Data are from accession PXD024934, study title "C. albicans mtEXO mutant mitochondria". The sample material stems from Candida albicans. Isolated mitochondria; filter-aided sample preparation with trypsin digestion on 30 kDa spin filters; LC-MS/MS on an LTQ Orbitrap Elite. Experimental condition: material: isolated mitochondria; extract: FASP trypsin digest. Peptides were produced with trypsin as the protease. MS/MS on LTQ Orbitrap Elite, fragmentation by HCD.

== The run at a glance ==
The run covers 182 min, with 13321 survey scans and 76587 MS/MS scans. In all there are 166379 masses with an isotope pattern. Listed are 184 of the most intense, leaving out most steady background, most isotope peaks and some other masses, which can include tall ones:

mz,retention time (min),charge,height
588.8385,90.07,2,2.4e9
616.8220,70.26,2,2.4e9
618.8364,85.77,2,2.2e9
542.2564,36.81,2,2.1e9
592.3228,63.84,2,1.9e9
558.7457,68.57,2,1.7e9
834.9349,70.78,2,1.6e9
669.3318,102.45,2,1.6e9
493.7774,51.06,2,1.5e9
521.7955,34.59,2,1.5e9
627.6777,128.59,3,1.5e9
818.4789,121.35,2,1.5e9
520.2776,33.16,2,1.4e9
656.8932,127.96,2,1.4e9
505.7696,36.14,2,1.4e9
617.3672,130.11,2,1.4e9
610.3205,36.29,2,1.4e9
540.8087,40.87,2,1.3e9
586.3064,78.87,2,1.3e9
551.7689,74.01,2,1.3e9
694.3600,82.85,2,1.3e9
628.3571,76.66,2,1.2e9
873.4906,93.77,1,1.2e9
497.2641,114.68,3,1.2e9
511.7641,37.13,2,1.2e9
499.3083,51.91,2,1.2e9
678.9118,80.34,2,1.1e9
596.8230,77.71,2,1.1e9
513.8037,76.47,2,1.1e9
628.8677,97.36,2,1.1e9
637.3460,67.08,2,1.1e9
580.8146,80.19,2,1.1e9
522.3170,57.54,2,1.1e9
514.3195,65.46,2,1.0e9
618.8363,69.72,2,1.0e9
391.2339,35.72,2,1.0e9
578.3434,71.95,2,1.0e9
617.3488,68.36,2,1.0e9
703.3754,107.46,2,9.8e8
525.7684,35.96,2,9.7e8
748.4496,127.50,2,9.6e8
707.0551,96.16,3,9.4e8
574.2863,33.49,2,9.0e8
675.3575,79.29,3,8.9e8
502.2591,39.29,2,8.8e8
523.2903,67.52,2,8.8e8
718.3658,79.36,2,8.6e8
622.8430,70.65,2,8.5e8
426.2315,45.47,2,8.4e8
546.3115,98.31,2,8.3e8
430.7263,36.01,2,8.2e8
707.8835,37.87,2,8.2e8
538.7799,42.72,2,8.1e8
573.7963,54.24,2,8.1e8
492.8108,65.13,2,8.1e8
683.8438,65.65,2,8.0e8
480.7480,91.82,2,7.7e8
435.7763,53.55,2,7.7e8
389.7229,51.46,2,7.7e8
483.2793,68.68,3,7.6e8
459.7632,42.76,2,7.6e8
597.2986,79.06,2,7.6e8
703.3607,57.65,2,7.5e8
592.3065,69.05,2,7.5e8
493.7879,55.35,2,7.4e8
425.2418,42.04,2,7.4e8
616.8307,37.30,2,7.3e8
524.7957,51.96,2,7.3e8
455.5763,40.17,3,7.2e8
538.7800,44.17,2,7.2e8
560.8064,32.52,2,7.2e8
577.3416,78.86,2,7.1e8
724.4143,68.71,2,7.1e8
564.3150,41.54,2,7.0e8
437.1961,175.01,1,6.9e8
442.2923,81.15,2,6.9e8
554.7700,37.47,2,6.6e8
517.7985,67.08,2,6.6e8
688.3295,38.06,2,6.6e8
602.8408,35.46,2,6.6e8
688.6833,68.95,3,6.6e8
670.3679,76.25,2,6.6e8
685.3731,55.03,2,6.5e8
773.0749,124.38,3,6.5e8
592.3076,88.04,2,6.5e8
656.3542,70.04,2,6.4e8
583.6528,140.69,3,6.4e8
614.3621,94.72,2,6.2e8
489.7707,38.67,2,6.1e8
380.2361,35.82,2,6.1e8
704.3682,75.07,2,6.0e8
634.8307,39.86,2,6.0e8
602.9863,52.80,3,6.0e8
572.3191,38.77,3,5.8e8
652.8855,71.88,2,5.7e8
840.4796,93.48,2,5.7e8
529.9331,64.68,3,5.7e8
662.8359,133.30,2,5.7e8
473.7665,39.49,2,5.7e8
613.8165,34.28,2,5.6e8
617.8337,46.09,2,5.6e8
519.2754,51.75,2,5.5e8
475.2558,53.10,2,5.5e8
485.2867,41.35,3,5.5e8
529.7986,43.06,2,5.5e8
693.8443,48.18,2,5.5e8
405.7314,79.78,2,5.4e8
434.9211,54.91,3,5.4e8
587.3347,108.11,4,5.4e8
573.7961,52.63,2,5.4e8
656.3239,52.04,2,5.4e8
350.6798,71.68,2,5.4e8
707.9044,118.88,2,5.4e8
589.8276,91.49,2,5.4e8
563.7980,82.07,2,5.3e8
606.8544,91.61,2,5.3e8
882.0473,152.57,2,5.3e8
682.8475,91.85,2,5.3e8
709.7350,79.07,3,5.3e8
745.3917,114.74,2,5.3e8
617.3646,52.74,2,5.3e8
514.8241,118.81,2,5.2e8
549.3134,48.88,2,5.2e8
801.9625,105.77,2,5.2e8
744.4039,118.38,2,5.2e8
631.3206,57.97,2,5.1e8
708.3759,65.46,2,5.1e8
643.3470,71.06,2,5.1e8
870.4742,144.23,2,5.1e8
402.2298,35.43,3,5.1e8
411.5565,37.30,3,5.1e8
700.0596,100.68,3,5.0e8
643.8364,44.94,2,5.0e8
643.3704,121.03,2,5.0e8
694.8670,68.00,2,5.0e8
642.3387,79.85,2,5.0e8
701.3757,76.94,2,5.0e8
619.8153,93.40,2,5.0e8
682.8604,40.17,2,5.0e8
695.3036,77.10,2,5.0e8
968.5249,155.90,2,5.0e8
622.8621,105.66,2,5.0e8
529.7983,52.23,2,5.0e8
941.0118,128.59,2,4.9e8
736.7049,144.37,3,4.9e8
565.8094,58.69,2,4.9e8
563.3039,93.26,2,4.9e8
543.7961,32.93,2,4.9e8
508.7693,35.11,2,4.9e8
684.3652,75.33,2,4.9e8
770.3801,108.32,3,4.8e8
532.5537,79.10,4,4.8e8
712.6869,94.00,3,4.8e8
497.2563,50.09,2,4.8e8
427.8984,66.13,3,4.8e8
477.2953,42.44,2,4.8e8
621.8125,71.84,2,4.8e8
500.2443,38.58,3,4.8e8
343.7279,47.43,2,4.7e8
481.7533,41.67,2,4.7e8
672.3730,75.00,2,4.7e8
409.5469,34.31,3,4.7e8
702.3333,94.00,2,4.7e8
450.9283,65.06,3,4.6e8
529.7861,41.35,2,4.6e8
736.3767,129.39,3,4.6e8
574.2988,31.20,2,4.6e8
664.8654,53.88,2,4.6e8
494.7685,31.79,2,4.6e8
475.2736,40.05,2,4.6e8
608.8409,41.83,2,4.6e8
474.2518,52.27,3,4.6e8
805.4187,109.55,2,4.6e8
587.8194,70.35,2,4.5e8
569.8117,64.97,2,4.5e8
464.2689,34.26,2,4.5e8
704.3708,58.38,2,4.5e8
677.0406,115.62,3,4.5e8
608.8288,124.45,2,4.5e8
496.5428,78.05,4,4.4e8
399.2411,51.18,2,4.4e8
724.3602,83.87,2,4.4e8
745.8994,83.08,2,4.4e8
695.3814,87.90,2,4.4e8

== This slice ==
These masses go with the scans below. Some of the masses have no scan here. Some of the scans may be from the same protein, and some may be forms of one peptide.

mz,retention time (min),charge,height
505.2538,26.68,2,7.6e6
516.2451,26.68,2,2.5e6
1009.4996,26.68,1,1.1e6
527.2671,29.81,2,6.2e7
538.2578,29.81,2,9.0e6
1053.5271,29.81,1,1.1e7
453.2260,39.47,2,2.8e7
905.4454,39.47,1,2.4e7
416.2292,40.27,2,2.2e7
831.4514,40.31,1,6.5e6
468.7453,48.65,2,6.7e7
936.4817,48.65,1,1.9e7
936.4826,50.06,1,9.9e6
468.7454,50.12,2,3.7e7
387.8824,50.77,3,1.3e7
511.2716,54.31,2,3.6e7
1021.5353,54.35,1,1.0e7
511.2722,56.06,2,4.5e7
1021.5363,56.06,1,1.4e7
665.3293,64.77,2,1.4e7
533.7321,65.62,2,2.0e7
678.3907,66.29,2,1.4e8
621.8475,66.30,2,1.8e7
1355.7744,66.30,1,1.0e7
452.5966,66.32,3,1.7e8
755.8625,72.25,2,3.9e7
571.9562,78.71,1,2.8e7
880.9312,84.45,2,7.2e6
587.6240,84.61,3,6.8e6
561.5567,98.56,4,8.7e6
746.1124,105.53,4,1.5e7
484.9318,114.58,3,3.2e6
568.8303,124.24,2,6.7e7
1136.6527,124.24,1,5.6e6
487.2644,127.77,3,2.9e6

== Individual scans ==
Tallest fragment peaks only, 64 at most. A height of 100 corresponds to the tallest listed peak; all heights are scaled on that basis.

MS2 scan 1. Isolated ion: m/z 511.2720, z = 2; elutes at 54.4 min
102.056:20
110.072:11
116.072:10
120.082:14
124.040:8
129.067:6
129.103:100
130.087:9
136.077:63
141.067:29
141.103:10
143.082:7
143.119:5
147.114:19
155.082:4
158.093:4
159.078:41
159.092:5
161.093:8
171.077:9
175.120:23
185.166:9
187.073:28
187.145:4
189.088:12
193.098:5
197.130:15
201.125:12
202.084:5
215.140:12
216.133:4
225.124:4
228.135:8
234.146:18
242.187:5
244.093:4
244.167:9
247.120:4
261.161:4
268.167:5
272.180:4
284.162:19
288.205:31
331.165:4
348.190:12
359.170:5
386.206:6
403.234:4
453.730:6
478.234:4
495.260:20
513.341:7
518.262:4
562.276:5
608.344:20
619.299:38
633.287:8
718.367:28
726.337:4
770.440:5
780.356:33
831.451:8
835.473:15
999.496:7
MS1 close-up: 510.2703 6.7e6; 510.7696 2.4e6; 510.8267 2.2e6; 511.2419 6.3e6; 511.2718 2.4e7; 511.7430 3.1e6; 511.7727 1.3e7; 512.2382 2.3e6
Putative peptide: GEGGIIFNSK
Confidence: very high
Explained peaks:
102.056 → E immonium
120.082 → F immonium
129.103 → y1-H2O
130.087 → y1-NH3
147.114 → y1
159.078 → a2
187.073 → b2
216.133 → y2-H2O
228.135 → internal GGI
234.146 → y2
244.093 → b3
331.165 → y3-NH3
348.190 → y3
478.234 → y4-NH3
495.260 → y4
608.344 → y5
835.473 → y8

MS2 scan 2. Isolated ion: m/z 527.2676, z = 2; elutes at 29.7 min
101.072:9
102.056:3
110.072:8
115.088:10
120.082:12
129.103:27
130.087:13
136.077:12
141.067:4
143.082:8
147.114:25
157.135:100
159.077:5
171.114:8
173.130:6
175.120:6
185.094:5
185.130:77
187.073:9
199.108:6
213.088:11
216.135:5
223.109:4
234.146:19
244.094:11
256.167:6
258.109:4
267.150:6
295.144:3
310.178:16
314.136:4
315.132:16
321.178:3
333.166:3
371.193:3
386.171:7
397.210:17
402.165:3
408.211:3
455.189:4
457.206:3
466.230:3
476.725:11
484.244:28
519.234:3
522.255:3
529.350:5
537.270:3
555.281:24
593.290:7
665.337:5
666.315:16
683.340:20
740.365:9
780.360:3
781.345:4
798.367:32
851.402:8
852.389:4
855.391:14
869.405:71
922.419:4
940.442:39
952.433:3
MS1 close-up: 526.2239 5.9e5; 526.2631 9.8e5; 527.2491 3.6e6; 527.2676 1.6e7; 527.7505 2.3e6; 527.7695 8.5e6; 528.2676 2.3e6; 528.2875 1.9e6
Putative peptide: LAADQASSYK
Confidence: very high
Explained peaks:
101.072 → Q immonium
115.088 → internal AA-CO
129.103 → y1-H2O
130.087 → y1-NH3
136.077 → Y immonium
141.067 → internal AS-H2O
143.082 → internal AA
147.114 → y1
157.135 → a2
159.077 → internal AS
185.130 → b2
187.073 → internal AD
244.094 → internal DQ
256.167 → b3
258.109 → internal AAD
310.178 → y2
315.132 → internal ADQ
333.166 → y6-H2O++
371.193 → b4
386.171 → internal AADQ
397.210 → y3
402.165 → internal DQAS
466.230 → y4-H2O
484.244 → y4
537.270 → y5-H2O
555.281 → y5
666.315 → y6-NH3
683.340 → y6
780.360 → y7-H2O
781.345 → y7-NH3
798.367 → y7
851.402 → y8-H2O
869.405 → y8
940.442 → y9

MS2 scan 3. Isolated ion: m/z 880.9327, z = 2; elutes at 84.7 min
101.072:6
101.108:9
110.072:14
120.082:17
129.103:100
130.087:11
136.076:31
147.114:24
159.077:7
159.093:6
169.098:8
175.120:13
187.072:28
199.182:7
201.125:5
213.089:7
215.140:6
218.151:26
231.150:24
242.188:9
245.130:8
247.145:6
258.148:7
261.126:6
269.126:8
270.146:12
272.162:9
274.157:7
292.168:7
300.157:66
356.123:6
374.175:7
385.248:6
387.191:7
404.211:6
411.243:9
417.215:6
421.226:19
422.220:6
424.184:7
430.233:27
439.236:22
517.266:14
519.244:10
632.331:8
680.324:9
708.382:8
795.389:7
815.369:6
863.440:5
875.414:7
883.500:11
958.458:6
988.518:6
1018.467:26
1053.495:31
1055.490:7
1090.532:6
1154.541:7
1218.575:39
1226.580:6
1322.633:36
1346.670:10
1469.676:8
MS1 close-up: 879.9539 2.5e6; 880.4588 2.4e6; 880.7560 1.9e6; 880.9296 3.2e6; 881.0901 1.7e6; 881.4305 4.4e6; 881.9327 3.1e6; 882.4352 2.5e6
Putative peptide: KYFPATPFEYSPDAK
Confidence: very high
Explained peaks:
101.108 → a1
120.082 → F immonium
129.103 → y1-H2O
130.087 → y1-NH3
136.076 → Y immonium
147.114 → y1
201.125 → y2-NH3
218.151 → y2
270.146 → internal PAT
274.157 → b2-H2O
292.168 → b2
374.175 → internal PFE
411.243 → a3
417.215 → internal FPAT
421.226 → b3-H2O
430.233 → y4
439.236 → b3
517.266 → y5
680.324 → y6
708.382 → b6
1053.495 → y9
1154.541 → y10
1322.633 → y12
Likely also present: GELIKPYYYLDQEK [z=2] - b2 187.072, b3 300.157, y4 519.244, y5 632.331, y6 795.389, y7 958.458, y9 1218.575, y10 1346.670

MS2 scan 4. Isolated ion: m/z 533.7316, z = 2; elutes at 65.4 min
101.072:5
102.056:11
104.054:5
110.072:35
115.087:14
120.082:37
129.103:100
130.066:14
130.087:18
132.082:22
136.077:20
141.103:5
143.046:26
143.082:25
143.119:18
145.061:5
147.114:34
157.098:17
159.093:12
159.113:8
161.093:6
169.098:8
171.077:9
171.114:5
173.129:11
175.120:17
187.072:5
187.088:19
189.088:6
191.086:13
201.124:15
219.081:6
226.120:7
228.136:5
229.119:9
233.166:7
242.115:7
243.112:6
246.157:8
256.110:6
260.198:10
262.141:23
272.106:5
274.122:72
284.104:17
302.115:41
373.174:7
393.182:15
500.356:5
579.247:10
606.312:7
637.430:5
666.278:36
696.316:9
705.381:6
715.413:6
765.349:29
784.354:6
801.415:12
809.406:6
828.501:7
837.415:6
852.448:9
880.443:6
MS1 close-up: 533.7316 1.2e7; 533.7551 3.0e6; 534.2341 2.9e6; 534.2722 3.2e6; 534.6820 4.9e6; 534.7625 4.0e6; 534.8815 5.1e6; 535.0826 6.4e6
Putative peptide: DWVSGEMDK
Confidence: very high
Explained peaks:
102.056 → E immonium
104.054 → M immonium
129.103 → y1-H2O
130.087 → y1-NH3
147.114 → y1
159.093 → W immonium
262.141 → y2
274.122 → a2
284.104 → b2-H2O
302.115 → b2
373.174 → internal VSGE
393.182 → y3
579.247 → y5
666.278 → y6
765.349 → y7

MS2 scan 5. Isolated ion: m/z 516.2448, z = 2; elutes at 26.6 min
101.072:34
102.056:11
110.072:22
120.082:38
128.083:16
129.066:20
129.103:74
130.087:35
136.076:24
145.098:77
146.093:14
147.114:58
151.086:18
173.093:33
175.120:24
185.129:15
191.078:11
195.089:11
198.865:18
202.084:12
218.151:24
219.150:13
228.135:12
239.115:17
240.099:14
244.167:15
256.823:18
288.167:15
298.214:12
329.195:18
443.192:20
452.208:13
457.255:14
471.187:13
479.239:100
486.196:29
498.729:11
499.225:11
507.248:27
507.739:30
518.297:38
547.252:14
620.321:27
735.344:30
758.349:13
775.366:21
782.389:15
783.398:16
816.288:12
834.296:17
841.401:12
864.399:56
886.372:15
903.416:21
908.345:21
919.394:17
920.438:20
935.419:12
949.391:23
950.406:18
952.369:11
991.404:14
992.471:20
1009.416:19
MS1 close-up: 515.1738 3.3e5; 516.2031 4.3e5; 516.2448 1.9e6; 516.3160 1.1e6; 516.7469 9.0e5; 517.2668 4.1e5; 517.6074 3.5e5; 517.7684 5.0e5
Putative peptide: QQLDTYNK with a sodium ion in place of a proton (+21.982 Da); the site is not settled
Confidence: low
Explained peaks:
101.072 → a1
129.103 → y1-H2O
130.087 → y1-NH3
136.076 → Y immonium
147.114 → y1
239.115 → b2-H2O
240.099 → b2-NH3
452.208 → y7++
507.248 → y4-H2O
507.739 → parent-NH3++
775.366 → y6
903.416 → y7

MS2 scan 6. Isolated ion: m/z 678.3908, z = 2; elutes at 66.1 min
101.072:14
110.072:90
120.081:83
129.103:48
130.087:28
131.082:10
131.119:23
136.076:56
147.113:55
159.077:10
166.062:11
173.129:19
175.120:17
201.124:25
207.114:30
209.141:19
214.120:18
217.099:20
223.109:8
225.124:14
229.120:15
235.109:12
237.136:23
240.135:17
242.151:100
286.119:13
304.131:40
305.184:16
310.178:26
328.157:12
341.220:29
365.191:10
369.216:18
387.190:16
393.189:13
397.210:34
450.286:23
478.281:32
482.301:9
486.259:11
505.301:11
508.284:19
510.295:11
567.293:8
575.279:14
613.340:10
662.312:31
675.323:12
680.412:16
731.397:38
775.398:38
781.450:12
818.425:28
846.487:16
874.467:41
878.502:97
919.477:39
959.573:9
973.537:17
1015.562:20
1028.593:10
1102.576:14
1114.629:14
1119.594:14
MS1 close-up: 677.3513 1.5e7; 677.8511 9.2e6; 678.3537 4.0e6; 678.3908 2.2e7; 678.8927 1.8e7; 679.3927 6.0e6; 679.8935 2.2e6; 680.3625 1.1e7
Putative peptide: IQVHPTGLISYK
Confidence: very high
Explained peaks:
101.072 → Q immonium
110.072 → H immonium
129.103 → y1-H2O
130.087 → y1-NH3
131.082 → internal TG-CO
136.076 → Y immonium
147.113 → y1
159.077 → internal TG
173.129 → internal IS-CO
201.124 → internal IS
209.141 → internal VH-CO
225.124 → b2-NH3
237.136 → internal VH
242.151 → b2
310.178 → y2
341.220 → b3
369.216 → internal PTGL
393.189 → internal HPTG
397.210 → y3
450.286 → a4
478.281 → b4
482.301 → internal PTGLI
508.284 → y9++
510.295 → y4
613.340 → y11-NH3++
781.450 → y7
846.487 → b8
878.502 → y8
959.573 → b9
1015.562 → y9
1028.593 → b10-H2O
1114.629 → y10
Likely also present: FSSLTSPESIGTK [z=2] - b2 235.109, y3 305.184, y5 505.301, y7 731.397, y8 818.425, y9 919.477, y11 1119.594

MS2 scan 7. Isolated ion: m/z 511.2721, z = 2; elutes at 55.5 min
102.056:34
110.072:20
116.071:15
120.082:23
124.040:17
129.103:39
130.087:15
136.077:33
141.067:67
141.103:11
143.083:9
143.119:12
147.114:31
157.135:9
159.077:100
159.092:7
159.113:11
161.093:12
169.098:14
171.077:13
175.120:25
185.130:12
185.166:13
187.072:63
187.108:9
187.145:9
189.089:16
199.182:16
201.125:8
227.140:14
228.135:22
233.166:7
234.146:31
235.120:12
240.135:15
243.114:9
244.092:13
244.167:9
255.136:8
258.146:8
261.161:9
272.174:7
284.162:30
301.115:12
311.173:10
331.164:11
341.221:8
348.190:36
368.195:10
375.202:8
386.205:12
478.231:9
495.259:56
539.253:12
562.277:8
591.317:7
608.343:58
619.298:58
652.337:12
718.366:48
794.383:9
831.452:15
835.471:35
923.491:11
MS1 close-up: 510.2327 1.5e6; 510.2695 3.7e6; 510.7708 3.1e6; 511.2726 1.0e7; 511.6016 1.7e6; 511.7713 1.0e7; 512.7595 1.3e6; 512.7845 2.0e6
The same precursor as scan 1. Shared peaks include scan 1's b2, b3, y1, y2, y3, y4, y5 and y8.
Putative peptide: GEGGIIFNSK
Confidence: very high
Explained peaks:
102.056 → E immonium
120.082 → F immonium
129.103 → y1-H2O
130.087 → y1-NH3
147.114 → y1
159.077 → a2
187.072 → b2
228.135 → internal GGI
234.146 → y2
244.092 → b3
301.115 → b4
331.164 → y3-NH3
341.221 → internal GGII
348.190 → y3
375.202 → internal IFN
478.231 → y4-NH3
495.259 → y4
591.317 → y5-NH3
608.343 → y5
835.471 → y8

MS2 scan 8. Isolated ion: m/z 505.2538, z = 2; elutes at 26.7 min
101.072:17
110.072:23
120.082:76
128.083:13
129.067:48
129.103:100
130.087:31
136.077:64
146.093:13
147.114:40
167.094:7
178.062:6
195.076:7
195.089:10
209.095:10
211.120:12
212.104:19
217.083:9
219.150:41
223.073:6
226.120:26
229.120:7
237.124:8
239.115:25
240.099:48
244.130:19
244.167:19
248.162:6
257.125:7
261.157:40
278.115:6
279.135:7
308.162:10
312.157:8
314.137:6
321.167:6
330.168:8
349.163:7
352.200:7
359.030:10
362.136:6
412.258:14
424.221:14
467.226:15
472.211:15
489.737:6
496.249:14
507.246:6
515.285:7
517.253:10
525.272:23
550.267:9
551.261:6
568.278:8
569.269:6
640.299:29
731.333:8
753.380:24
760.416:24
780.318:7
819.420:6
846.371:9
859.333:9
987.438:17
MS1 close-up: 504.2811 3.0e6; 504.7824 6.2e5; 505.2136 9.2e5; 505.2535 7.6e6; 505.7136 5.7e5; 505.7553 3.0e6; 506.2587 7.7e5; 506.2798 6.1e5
Putative peptide: QQLDTYNK
Confidence: very high
Explained peaks:
101.072 → a1
129.103 → y1-H2O
130.087 → y1-NH3
136.077 → Y immonium
147.114 → y1
239.115 → b2-H2O
240.099 → b2-NH3
244.130 → y2-NH3
257.125 → b2
261.157 → y2
312.157 → internal LDT-H2O
330.168 → internal LDT
352.200 → b3-H2O
424.221 → y3
467.226 → b4-H2O
496.249 → parent-H2O++
525.272 → y4
568.278 → b5-H2O
640.299 → y5
731.333 → b6-H2O
753.380 → y6
846.371 → b7-NH3

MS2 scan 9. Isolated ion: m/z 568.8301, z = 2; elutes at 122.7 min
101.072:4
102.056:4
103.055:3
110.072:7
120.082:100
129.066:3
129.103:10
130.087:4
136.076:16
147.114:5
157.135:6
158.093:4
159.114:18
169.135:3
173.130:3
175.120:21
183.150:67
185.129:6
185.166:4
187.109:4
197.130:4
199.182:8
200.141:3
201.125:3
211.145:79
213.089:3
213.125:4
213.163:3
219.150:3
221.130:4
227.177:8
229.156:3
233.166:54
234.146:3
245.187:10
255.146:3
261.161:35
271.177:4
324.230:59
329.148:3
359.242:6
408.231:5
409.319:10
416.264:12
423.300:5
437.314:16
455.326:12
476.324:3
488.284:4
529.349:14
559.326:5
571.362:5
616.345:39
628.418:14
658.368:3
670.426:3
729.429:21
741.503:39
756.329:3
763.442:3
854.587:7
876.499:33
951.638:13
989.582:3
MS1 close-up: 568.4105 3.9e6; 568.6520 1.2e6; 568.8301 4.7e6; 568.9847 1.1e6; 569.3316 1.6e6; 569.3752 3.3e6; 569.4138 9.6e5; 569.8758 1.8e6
Putative peptide: FLFLGAEALR
Confidence: very high
Explained peaks:
102.056 → E immonium
120.082 → F immonium
158.093 → y1-NH3
175.120 → y1
233.166 → a2
261.161 → b2
271.177 → y2-NH3
329.148 → internal GAEA
359.242 → y3
408.231 → b3
488.284 → y4
559.326 → y5
616.345 → y6
729.429 → y7
876.499 → y8
989.582 → y9

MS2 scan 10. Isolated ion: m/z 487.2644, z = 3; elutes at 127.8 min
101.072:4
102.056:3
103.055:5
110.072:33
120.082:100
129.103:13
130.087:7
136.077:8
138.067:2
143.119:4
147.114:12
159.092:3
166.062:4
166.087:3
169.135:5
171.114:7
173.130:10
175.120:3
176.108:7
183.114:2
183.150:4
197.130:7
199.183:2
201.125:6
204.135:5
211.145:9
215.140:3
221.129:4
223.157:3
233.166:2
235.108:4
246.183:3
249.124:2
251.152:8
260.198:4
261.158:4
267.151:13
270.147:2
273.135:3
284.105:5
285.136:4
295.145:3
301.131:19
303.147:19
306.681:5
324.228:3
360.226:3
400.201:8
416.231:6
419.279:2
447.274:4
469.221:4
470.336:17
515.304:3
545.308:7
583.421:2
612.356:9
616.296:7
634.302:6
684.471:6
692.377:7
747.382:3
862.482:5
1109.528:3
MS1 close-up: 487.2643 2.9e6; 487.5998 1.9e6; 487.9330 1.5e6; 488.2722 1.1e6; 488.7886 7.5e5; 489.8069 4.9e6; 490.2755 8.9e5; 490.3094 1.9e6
Putative peptide: YHVSFITPVLHF
Confidence: very high
Explained peaks:
110.072 → H immonium
120.082 → F immonium
136.077 → Y immonium
166.087 → y1
169.135 → internal PV-CO
197.130 → internal PV
215.140 → internal IT
223.157 → internal LH-CO
235.108 → internal SF
251.152 → internal LH
273.135 → a2
285.136 → y2-H2O
301.131 → b2
303.147 → y2
306.681 → y5++
400.201 → b3
416.231 → y3
447.274 → internal PVLH
469.221 → b4-H2O
515.304 → y4
612.356 → y5
616.296 → b5-H2O
634.302 → b5
747.382 → b6

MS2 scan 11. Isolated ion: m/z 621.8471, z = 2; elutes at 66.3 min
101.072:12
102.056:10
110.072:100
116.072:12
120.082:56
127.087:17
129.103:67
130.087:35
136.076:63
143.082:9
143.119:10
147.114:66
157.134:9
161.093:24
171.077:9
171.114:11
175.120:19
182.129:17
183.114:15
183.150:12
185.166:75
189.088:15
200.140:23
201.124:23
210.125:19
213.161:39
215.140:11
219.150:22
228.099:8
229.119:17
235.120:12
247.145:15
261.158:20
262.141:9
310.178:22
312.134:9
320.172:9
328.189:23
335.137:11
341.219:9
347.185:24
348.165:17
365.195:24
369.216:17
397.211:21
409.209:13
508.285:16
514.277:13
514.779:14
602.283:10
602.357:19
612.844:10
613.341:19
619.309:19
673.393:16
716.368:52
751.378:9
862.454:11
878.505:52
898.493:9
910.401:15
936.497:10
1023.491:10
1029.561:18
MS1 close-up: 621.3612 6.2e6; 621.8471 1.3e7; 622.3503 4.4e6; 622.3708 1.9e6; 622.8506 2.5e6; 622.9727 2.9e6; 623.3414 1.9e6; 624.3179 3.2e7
Compared with scan 6, the neutral mass is about 113.09 Da lighter. The two peak together, so the shorter may have broken off the longer in the ion source. Shared peaks include scan 6's y1, y2, y3, y8 and y9++. Moved by the same mass: that scan's b4 to 365.195 (b3 here).
Putative peptide: QVHPTGLISYK
Confidence: very high
Explained peaks:
101.072 → a1
110.072 → H immonium
129.103 → y1-H2O
130.087 → y1-NH3
136.076 → Y immonium
143.119 → internal GL-CO
147.114 → y1
171.114 → internal GL
183.114 → internal IS-H2O
200.140 → a2
201.124 → internal IS
210.125 → b2-H2O
235.120 → internal HP
310.178 → y2
347.185 → b3-H2O
348.165 → b3-NH3
365.195 → b3
369.216 → internal PTGL
397.211 → y3
508.285 → y9++
612.844 → parent-H2O++
613.341 → parent-NH3++
878.505 → y8

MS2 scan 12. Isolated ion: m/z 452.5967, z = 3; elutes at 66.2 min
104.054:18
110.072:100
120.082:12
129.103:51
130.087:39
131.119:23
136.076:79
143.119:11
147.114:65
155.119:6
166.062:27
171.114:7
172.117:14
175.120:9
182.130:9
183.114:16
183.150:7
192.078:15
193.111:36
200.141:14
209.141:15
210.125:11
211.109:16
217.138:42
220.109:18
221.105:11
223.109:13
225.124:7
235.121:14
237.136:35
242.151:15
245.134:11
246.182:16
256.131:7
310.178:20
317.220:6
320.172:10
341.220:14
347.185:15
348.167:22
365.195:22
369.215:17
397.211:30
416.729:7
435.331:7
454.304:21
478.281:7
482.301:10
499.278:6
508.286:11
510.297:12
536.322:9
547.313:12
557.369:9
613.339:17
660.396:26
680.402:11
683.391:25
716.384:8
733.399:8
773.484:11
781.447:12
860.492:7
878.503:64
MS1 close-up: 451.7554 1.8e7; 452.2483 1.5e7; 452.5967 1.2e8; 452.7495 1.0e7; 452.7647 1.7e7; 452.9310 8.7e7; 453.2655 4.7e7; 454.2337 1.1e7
The same neutral mass as scan 6, at another charge and at about the same time. The peaks in common include that scan's b4, y1, y2, y3, y4, y7, y8 and y9++.
Putative peptide: IQVHPTGLISYK
Confidence: very high
Explained peaks:
110.072 → H immonium
129.103 → y1-H2O
130.087 → y1-NH3
136.076 → Y immonium
143.119 → internal GL-CO
147.114 → y1
171.114 → internal GL
209.141 → internal VH-CO
225.124 → b2-NH3
235.121 → internal HP
237.136 → internal VH
242.151 → b2
256.131 → internal PTG
310.178 → y2
341.220 → b3
365.195 → internal QVH
369.215 → internal PTGL
397.211 → y3
478.281 → b4
482.301 → internal PTGLI
499.278 → y9-H2O++
508.286 → y9++
510.297 → y4
613.339 → y11-NH3++
680.402 → y6
733.399 → b7
781.447 → y7
860.492 → y8-H2O
878.503 → y8

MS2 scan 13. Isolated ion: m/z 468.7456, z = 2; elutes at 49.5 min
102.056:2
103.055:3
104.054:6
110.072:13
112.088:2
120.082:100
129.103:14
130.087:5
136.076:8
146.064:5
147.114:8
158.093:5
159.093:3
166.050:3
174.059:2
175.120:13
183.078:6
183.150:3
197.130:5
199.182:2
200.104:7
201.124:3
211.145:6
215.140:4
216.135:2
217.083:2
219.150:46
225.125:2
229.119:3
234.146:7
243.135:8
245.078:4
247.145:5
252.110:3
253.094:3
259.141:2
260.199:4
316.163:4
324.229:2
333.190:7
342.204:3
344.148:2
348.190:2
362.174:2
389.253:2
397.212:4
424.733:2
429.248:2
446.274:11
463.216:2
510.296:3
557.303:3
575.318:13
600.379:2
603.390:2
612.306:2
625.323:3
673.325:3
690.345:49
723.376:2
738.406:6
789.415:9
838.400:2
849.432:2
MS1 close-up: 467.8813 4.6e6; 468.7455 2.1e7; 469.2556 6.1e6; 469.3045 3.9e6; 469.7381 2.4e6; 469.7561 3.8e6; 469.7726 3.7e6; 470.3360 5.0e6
Putative peptide: FVDELGTR
Confidence: very high
Explained peaks:
102.056 → E immonium
112.088 → R-NH3 immonium
120.082 → F immonium
158.093 → y1-NH3
175.120 → y1
215.140 → internal EL-CO
217.083 → internal DE-CO
219.150 → a2
225.125 → internal EL-H2O
243.135 → internal EL
245.078 → internal DE
247.145 → b2
259.141 → y2-NH3
316.163 → y3-NH3
333.190 → y3
344.148 → internal VDE
362.174 → b3
429.248 → y4-NH3
446.274 → y4
557.303 → y5-H2O
575.318 → y5
673.325 → y6-NH3
690.345 → y6
789.415 → y7

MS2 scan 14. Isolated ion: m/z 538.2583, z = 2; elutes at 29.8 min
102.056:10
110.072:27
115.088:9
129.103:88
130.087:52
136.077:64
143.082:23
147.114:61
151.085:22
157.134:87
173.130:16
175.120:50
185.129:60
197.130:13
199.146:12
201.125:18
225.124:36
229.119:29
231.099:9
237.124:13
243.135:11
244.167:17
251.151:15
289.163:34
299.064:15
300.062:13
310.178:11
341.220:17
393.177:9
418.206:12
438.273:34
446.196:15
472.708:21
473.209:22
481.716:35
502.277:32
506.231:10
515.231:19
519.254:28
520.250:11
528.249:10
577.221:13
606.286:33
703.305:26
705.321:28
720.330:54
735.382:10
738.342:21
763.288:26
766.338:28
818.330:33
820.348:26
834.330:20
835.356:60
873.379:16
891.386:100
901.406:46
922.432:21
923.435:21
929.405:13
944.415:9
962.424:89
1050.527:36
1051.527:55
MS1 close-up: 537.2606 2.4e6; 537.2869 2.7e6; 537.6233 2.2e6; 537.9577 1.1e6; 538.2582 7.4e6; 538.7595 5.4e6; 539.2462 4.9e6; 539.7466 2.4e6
Against scan 2, this peptide measures about 21.98 Da heavier. The peaks in common include that scan's b2, y1 and y2. Moved by the same mass: that scan's b4 to 393.177, y7 to 820.348, y8 to 891.386, y9 to 962.424.
Putative peptide: LAADQASSYK with a sodium ion in place of a proton (+21.982 Da); the site is not settled
Confidence: high
Explained peaks:
129.103 → y1-H2O
130.087 → y1-NH3
136.077 → Y immonium
147.114 → y1
157.134 → a2
185.129 → b2
310.178 → y2
393.177 → b4
446.196 → y8++
472.708 → y9-H2O++
473.209 → y9-H2O++ isotope
481.716 → y9++
738.342 → a8
766.338 → b8
820.348 → y7
873.379 → y8-H2O
891.386 → y8
901.406 → a9
929.405 → b9
944.415 → y9-H2O
962.424 → y9

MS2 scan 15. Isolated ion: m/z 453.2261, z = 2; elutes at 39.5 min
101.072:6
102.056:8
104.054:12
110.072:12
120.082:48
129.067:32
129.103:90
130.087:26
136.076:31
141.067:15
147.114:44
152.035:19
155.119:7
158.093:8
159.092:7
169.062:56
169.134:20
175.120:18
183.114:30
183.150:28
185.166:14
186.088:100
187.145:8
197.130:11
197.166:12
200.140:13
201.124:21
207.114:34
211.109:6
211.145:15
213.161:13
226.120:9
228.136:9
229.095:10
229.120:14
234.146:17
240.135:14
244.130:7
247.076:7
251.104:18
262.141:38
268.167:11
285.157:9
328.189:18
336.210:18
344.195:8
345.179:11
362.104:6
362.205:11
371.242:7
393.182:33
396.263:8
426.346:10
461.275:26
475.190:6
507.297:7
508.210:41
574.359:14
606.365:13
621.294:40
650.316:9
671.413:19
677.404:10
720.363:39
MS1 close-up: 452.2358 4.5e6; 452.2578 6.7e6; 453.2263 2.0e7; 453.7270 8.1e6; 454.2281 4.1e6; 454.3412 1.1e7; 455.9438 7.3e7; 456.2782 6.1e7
Putative peptide: GQVLDMDK
Confidence: very high
Explained peaks:
101.072 → Q immonium
104.054 → M immonium
129.103 → y1-H2O
130.087 → y1-NH3
147.114 → y1
158.093 → a2
169.062 → b2-NH3
186.088 → b2
244.130 → y2-H2O
262.141 → y2
285.157 → b3
328.189 → internal VLD
362.104 → internal DMD
393.182 → y3
475.190 → internal LDMD
508.210 → y4
621.294 → y5
720.363 → y6

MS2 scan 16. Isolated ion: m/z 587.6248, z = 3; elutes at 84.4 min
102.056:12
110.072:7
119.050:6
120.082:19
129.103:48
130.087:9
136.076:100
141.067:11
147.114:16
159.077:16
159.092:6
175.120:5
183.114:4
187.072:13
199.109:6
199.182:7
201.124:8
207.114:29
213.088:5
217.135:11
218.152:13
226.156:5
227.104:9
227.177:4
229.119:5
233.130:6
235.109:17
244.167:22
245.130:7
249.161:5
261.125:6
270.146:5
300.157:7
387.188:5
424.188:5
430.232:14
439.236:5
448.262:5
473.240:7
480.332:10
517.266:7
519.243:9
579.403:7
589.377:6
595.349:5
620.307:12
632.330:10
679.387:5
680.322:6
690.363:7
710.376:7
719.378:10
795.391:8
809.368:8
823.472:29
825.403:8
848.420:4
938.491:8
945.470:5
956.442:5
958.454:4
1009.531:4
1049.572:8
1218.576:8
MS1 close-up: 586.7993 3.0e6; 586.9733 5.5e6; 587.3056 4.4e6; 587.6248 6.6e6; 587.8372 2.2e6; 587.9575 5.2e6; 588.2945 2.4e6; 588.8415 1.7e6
Same neutral mass as scan 3, at another charge and at about the same time. Shared peaks include that scan's b3, y1, y2, y4, y5 and y6.
Putative peptide: KYFPATPFEYSPDAK
Confidence: very high
Explained peaks:
102.056 → E immonium
120.082 → F immonium
129.103 → y1-H2O
130.087 → y1-NH3
136.076 → Y immonium
147.114 → y1
201.124 → y2-NH3
218.152 → y2
270.146 → internal PAT
430.232 → y4
439.236 → b3
517.266 → y5
680.322 → y6
690.363 → b6-H2O
809.368 → y7
956.442 → y8
Likely also present: GELIKPYYYLDQEK [z=3] - b2 187.072, b3 300.157, y4 519.243, y5 632.330, y6 795.391, y7 958.454, y9 1218.576

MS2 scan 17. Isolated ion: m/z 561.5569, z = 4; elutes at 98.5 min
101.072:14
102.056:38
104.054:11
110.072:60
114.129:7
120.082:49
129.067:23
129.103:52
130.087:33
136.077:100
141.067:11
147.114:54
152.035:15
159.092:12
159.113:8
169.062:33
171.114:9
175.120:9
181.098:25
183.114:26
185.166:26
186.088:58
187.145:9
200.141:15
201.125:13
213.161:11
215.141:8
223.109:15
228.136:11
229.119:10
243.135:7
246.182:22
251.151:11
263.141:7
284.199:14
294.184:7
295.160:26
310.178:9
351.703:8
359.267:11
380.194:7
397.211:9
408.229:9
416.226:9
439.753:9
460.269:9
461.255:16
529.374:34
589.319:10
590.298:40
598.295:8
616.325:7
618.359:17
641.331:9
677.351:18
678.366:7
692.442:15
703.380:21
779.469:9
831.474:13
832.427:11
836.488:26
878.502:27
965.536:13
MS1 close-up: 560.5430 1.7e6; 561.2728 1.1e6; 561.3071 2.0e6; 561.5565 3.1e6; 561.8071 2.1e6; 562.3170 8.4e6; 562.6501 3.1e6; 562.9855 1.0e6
Putative peptide: GQVLDMDKIQVHPTGLISYK with an M+1 precursor
Confidence: high
Explained peaks:
101.072 → Q immonium
104.054 → M immonium
110.072 → H immonium
129.103 → y1-H2O
130.087 → y1-NH3
136.077 → Y immonium
147.114 → y1
169.062 → b2-NH3
186.088 → b2
284.199 → internal GLI
310.178 → y2
397.211 → y3
439.753 → y8++
878.502 → y8

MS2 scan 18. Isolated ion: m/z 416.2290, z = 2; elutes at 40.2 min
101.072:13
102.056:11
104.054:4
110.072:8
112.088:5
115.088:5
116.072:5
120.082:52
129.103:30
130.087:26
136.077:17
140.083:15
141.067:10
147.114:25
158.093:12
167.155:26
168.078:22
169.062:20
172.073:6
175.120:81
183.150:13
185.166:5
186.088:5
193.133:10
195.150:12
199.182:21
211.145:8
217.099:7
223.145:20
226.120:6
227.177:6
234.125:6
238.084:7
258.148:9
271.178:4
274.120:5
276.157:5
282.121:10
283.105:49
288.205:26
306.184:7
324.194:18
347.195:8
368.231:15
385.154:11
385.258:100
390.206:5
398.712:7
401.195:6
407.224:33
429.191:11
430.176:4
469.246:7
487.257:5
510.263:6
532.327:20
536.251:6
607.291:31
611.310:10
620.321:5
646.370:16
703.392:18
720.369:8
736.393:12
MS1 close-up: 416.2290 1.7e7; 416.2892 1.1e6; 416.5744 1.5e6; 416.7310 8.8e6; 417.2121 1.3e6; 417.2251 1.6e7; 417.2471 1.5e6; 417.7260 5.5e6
Putative peptide: QGNFPIR
Confidence: very high
Explained peaks:
101.072 → a1
112.088 → R-NH3 immonium
120.082 → F immonium
158.093 → a2
168.078 → b2-H2O
169.062 → b2-NH3
172.073 → internal GN
175.120 → y1
183.150 → internal PI-CO
186.088 → b2
211.145 → internal PI
271.178 → y2-NH3
282.121 → b3-H2O
283.105 → b3-NH3
288.205 → y2
368.231 → y3-NH3
385.258 → y3
407.224 → parent-H2O++
429.191 → b4-H2O
430.176 → b4-NH3
532.327 → y4
646.370 → y5
703.392 → y6

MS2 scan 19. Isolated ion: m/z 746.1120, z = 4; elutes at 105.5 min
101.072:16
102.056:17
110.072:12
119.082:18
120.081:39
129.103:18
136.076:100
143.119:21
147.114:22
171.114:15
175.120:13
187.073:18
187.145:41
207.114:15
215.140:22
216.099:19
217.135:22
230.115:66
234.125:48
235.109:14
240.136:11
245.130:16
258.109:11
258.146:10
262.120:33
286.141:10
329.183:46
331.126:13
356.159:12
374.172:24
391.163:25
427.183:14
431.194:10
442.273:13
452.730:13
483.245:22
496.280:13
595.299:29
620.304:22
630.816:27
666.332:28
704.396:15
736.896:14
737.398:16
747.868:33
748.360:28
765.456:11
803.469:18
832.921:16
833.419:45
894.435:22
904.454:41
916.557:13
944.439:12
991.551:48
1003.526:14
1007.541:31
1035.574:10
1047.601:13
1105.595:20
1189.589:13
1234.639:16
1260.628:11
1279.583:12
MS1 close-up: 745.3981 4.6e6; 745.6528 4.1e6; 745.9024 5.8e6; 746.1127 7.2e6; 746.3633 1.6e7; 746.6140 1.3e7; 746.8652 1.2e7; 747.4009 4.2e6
Putative peptide: TQVIADNDSPFEGLYAAGEVAGGVHGHNR
Confidence: very high
Explained peaks:
101.072 → Q immonium
102.056 → E immonium
110.072 → H immonium
120.081 → F immonium
136.076 → Y immonium
143.119 → internal GL-CO
171.114 → internal GL
175.120 → y1
187.073 → internal AD
207.114 → internal YA-CO
217.135 → internal PF-CO
230.115 → b2
235.109 → internal YA
245.130 → internal PF
258.109 → internal AGE
286.141 → internal GEV
329.183 → b3
374.172 → internal PFE
431.194 → internal PFEG
442.273 → b4
452.730 → y9++
483.245 → y4
496.280 → b5-NH3
595.299 → y12++
620.304 → y5
630.816 → y13++
666.332 → y14++
747.868 → y15++
832.921 → y17++
833.419 → y8
904.454 → y9
944.439 → b9
1003.526 → y10
1189.589 → y12
1260.628 → y13

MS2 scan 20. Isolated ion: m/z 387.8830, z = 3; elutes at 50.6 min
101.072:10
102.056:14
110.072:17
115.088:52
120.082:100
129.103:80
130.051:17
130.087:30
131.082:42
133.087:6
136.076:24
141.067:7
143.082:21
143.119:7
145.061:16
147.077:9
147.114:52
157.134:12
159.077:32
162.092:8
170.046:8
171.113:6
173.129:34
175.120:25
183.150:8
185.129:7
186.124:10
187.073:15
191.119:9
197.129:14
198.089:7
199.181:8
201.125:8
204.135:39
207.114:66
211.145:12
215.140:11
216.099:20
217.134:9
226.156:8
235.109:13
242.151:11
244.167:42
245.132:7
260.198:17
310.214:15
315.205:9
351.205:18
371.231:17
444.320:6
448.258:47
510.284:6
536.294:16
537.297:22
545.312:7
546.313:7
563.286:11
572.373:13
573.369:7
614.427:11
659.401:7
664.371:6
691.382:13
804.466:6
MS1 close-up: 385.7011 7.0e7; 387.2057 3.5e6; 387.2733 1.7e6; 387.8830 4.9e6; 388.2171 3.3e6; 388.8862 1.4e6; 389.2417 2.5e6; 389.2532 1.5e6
Putative peptide: AASGAIKDPFGK
Confidence: very high
Explained peaks:
115.088 → a2
120.082 → F immonium
129.103 → y1-H2O
130.087 → y1-NH3
143.082 → b2
147.114 → y1
186.124 → y2-H2O
198.089 → internal ASG-H2O
204.135 → y2
216.099 → internal ASG
242.151 → internal GAI
351.205 → y3
448.258 → y4
510.284 → y10++
563.286 → y5
691.382 → y6
804.466 → y7

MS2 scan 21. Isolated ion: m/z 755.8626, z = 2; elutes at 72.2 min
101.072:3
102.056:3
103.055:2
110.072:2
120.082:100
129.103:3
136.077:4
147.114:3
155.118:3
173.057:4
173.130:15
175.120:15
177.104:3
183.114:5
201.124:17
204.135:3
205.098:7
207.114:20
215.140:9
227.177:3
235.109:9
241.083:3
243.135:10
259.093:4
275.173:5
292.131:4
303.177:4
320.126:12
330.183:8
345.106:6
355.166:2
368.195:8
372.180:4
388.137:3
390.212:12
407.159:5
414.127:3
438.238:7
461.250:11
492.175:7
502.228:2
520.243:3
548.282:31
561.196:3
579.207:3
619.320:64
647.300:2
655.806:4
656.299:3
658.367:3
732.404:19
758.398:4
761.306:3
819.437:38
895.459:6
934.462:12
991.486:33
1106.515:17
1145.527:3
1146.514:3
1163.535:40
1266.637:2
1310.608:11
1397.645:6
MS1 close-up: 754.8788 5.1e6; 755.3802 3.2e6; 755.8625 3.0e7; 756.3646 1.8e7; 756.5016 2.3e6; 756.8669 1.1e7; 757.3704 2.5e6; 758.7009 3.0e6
Putative peptide: LSFGDGDSIASASQR
Confidence: very high
Explained peaks:
101.072 → Q immonium
120.082 → F immonium
173.057 → internal GD
173.130 → a2
175.120 → y1
177.104 → internal FG-CO
183.114 → b2-H2O
201.124 → b2
205.098 → internal FG
207.114 → internal SF-CO
235.109 → internal SF
292.131 → internal SFG
303.177 → y2
320.126 → internal FGD
330.183 → b3-H2O
345.106 → internal GDGD
390.212 → y3
407.159 → internal SFGD
461.250 → y4
502.228 → b5-H2O
520.243 → b5
548.282 → y5
619.320 → y6
655.806 → y13++
732.404 → y7
819.437 → y8
934.462 → y9
991.486 → y10
1106.515 → y11
1145.527 → y12-H2O
1146.514 → y12-NH3
1163.535 → y12
1310.608 → y13
1397.645 → y14

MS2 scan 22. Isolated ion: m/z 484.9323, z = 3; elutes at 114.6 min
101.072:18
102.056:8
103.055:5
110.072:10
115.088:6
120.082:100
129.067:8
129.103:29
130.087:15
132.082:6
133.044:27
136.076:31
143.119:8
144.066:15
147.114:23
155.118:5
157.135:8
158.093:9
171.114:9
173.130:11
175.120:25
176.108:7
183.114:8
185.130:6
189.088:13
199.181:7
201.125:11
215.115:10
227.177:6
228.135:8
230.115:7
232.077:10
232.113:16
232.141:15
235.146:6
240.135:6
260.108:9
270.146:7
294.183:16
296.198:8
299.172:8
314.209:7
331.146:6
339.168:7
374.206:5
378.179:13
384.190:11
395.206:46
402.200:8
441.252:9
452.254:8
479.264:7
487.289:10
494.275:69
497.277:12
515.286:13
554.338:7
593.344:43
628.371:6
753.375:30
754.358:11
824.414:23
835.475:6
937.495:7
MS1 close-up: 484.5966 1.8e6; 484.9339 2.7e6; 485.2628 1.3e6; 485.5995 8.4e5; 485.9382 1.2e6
Putative peptide: LGGSSLLAC[Carbamidomethyl]VVYGR with an M+1 precursor
Confidence: very high
Explained peaks:
133.044 → C(cam) immonium
136.076 → Y immonium
143.119 → a2
157.135 → internal LA-CO
158.093 → y1-NH3
171.114 → b2
173.130 → internal SL-CO
175.120 → y1
183.114 → internal SL-H2O
185.130 → internal LA
199.181 → internal LL-CO
201.125 → internal SL
215.115 → y2-NH3
227.177 → internal LL
228.135 → b3
232.077 → internal AC[Carbamidomethyl]
232.113 → internal C[Carbamidomethyl]V-CO
232.141 → y2
260.108 → internal C[Carbamidomethyl]V
296.198 → internal SLL-H2O
314.209 → internal SLL
331.146 → internal AC[Carbamidomethyl]V
374.206 → a5
378.179 → y3-NH3
384.190 → b5-H2O
395.206 → y3
402.200 → b5
487.289 → a6
494.275 → y4
497.277 → b6-H2O
515.286 → b6
593.344 → y5
628.371 → b7
753.375 → y6
824.414 → y7
937.495 → y8

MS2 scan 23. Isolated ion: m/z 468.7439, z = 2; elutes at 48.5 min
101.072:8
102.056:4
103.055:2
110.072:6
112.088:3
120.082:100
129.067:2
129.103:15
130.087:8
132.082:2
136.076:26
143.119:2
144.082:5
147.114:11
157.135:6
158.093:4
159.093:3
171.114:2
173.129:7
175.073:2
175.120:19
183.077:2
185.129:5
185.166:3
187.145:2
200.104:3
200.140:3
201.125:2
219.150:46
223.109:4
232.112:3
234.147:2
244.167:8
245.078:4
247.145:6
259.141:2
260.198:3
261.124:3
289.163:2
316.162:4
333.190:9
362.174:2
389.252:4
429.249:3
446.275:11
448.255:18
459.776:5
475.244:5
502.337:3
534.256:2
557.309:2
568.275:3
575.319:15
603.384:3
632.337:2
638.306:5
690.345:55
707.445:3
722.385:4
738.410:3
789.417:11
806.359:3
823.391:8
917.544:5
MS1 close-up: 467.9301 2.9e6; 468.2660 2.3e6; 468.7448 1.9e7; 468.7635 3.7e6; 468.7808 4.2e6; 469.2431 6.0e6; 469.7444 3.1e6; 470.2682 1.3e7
The same precursor as scan 13. Shared peaks include scan 13's b2, b3, y1, y3, y4, y5, y6 and y7.
Putative peptide: FVDELGTR
Confidence: very high
Explained peaks:
102.056 → E immonium
112.088 → R-NH3 immonium
120.082 → F immonium
143.119 → internal LG-CO
158.093 → y1-NH3
171.114 → internal LG
175.120 → y1
219.150 → a2
245.078 → internal DE
247.145 → b2
259.141 → y2-NH3
316.162 → y3-NH3
333.190 → y3
362.174 → b3
429.249 → y4-NH3
446.275 → y4
557.309 → y5-H2O
575.319 → y5
690.345 → y6
789.417 → y7

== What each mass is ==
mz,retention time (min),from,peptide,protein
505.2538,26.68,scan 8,QQLDTYNK,OSM2
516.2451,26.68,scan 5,"QQLDTYNK plus a sodium ion in place of a proton (+21.982 Da), site not determined (only a guess)","OSM2, if the peptide is right"
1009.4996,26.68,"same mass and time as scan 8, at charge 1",QQLDTYNK,OSM2
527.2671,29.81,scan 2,LAADQASSYK,OSM2
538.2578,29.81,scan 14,LAADQASSYK with a sodium ion in place of a proton (+21.982 Da); the site is not settled,OSM2
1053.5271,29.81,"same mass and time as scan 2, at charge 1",LAADQASSYK,OSM2
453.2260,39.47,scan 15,GQVLDMDK,OSM2
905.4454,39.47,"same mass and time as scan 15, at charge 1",GQVLDMDK,OSM2
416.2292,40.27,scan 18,QGNFPIR,OSM2
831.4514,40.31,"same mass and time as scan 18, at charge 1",QGNFPIR,OSM2
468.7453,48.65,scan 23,FVDELGTR,OSM2
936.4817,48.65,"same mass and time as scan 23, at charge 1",FVDELGTR,OSM2
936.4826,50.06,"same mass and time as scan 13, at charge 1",FVDELGTR,OSM2
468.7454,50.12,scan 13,FVDELGTR,OSM2
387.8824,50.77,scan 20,AASGAIKDPFGK,OSM2
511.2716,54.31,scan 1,GEGGIIFNSK,OSM2
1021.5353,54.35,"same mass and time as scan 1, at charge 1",GEGGIIFNSK,OSM2
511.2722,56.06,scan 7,GEGGIIFNSK,OSM2
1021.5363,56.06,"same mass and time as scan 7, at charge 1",GEGGIIFNSK,OSM2
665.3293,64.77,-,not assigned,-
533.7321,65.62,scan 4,DWVSGEMDK,OSM2
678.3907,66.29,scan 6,IQVHPTGLISYK,OSM2
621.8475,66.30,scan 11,QVHPTGLISYK,OSM2
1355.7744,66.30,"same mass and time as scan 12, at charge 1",IQVHPTGLISYK,OSM2
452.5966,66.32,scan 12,IQVHPTGLISYK,OSM2
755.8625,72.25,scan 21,LSFGDGDSIASASQR,OSM2
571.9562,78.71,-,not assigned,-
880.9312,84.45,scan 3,KYFPATPFEYSPDAK,OSM2
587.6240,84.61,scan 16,KYFPATPFEYSPDAK,OSM2
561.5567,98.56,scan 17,GQVLDMDKIQVHPTGLISYK with an M+1 precursor,OSM2
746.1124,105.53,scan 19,TQVIADNDSPFEGLYAAGEVAGGVHGHNR,OSM2
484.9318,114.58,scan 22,LGGSSLLAC[Carbamidomethyl]VVYGR with an M+1 precursor,OSM2
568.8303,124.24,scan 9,FLFLGAEALR,OSM2
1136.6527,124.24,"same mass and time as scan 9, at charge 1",FLFLGAEALR,OSM2
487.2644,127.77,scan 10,YHVSFITPVLHF,OSM2

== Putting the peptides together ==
- Scans 1, 2, 3, 4, 6, 7, 8, 9, 10, 11, 12, 13, 14, 15, 16, 17, 18, 19, 20, 21, 22 and 23: 17 peptides of Fumarate reductase (OSM2, Q5AKX2). These scans cover residues 246-265, 278-297, 301-317, 321-327, 372-418, 429-481 and 485-499 of its 648 residues. Scan 5 may belong here too.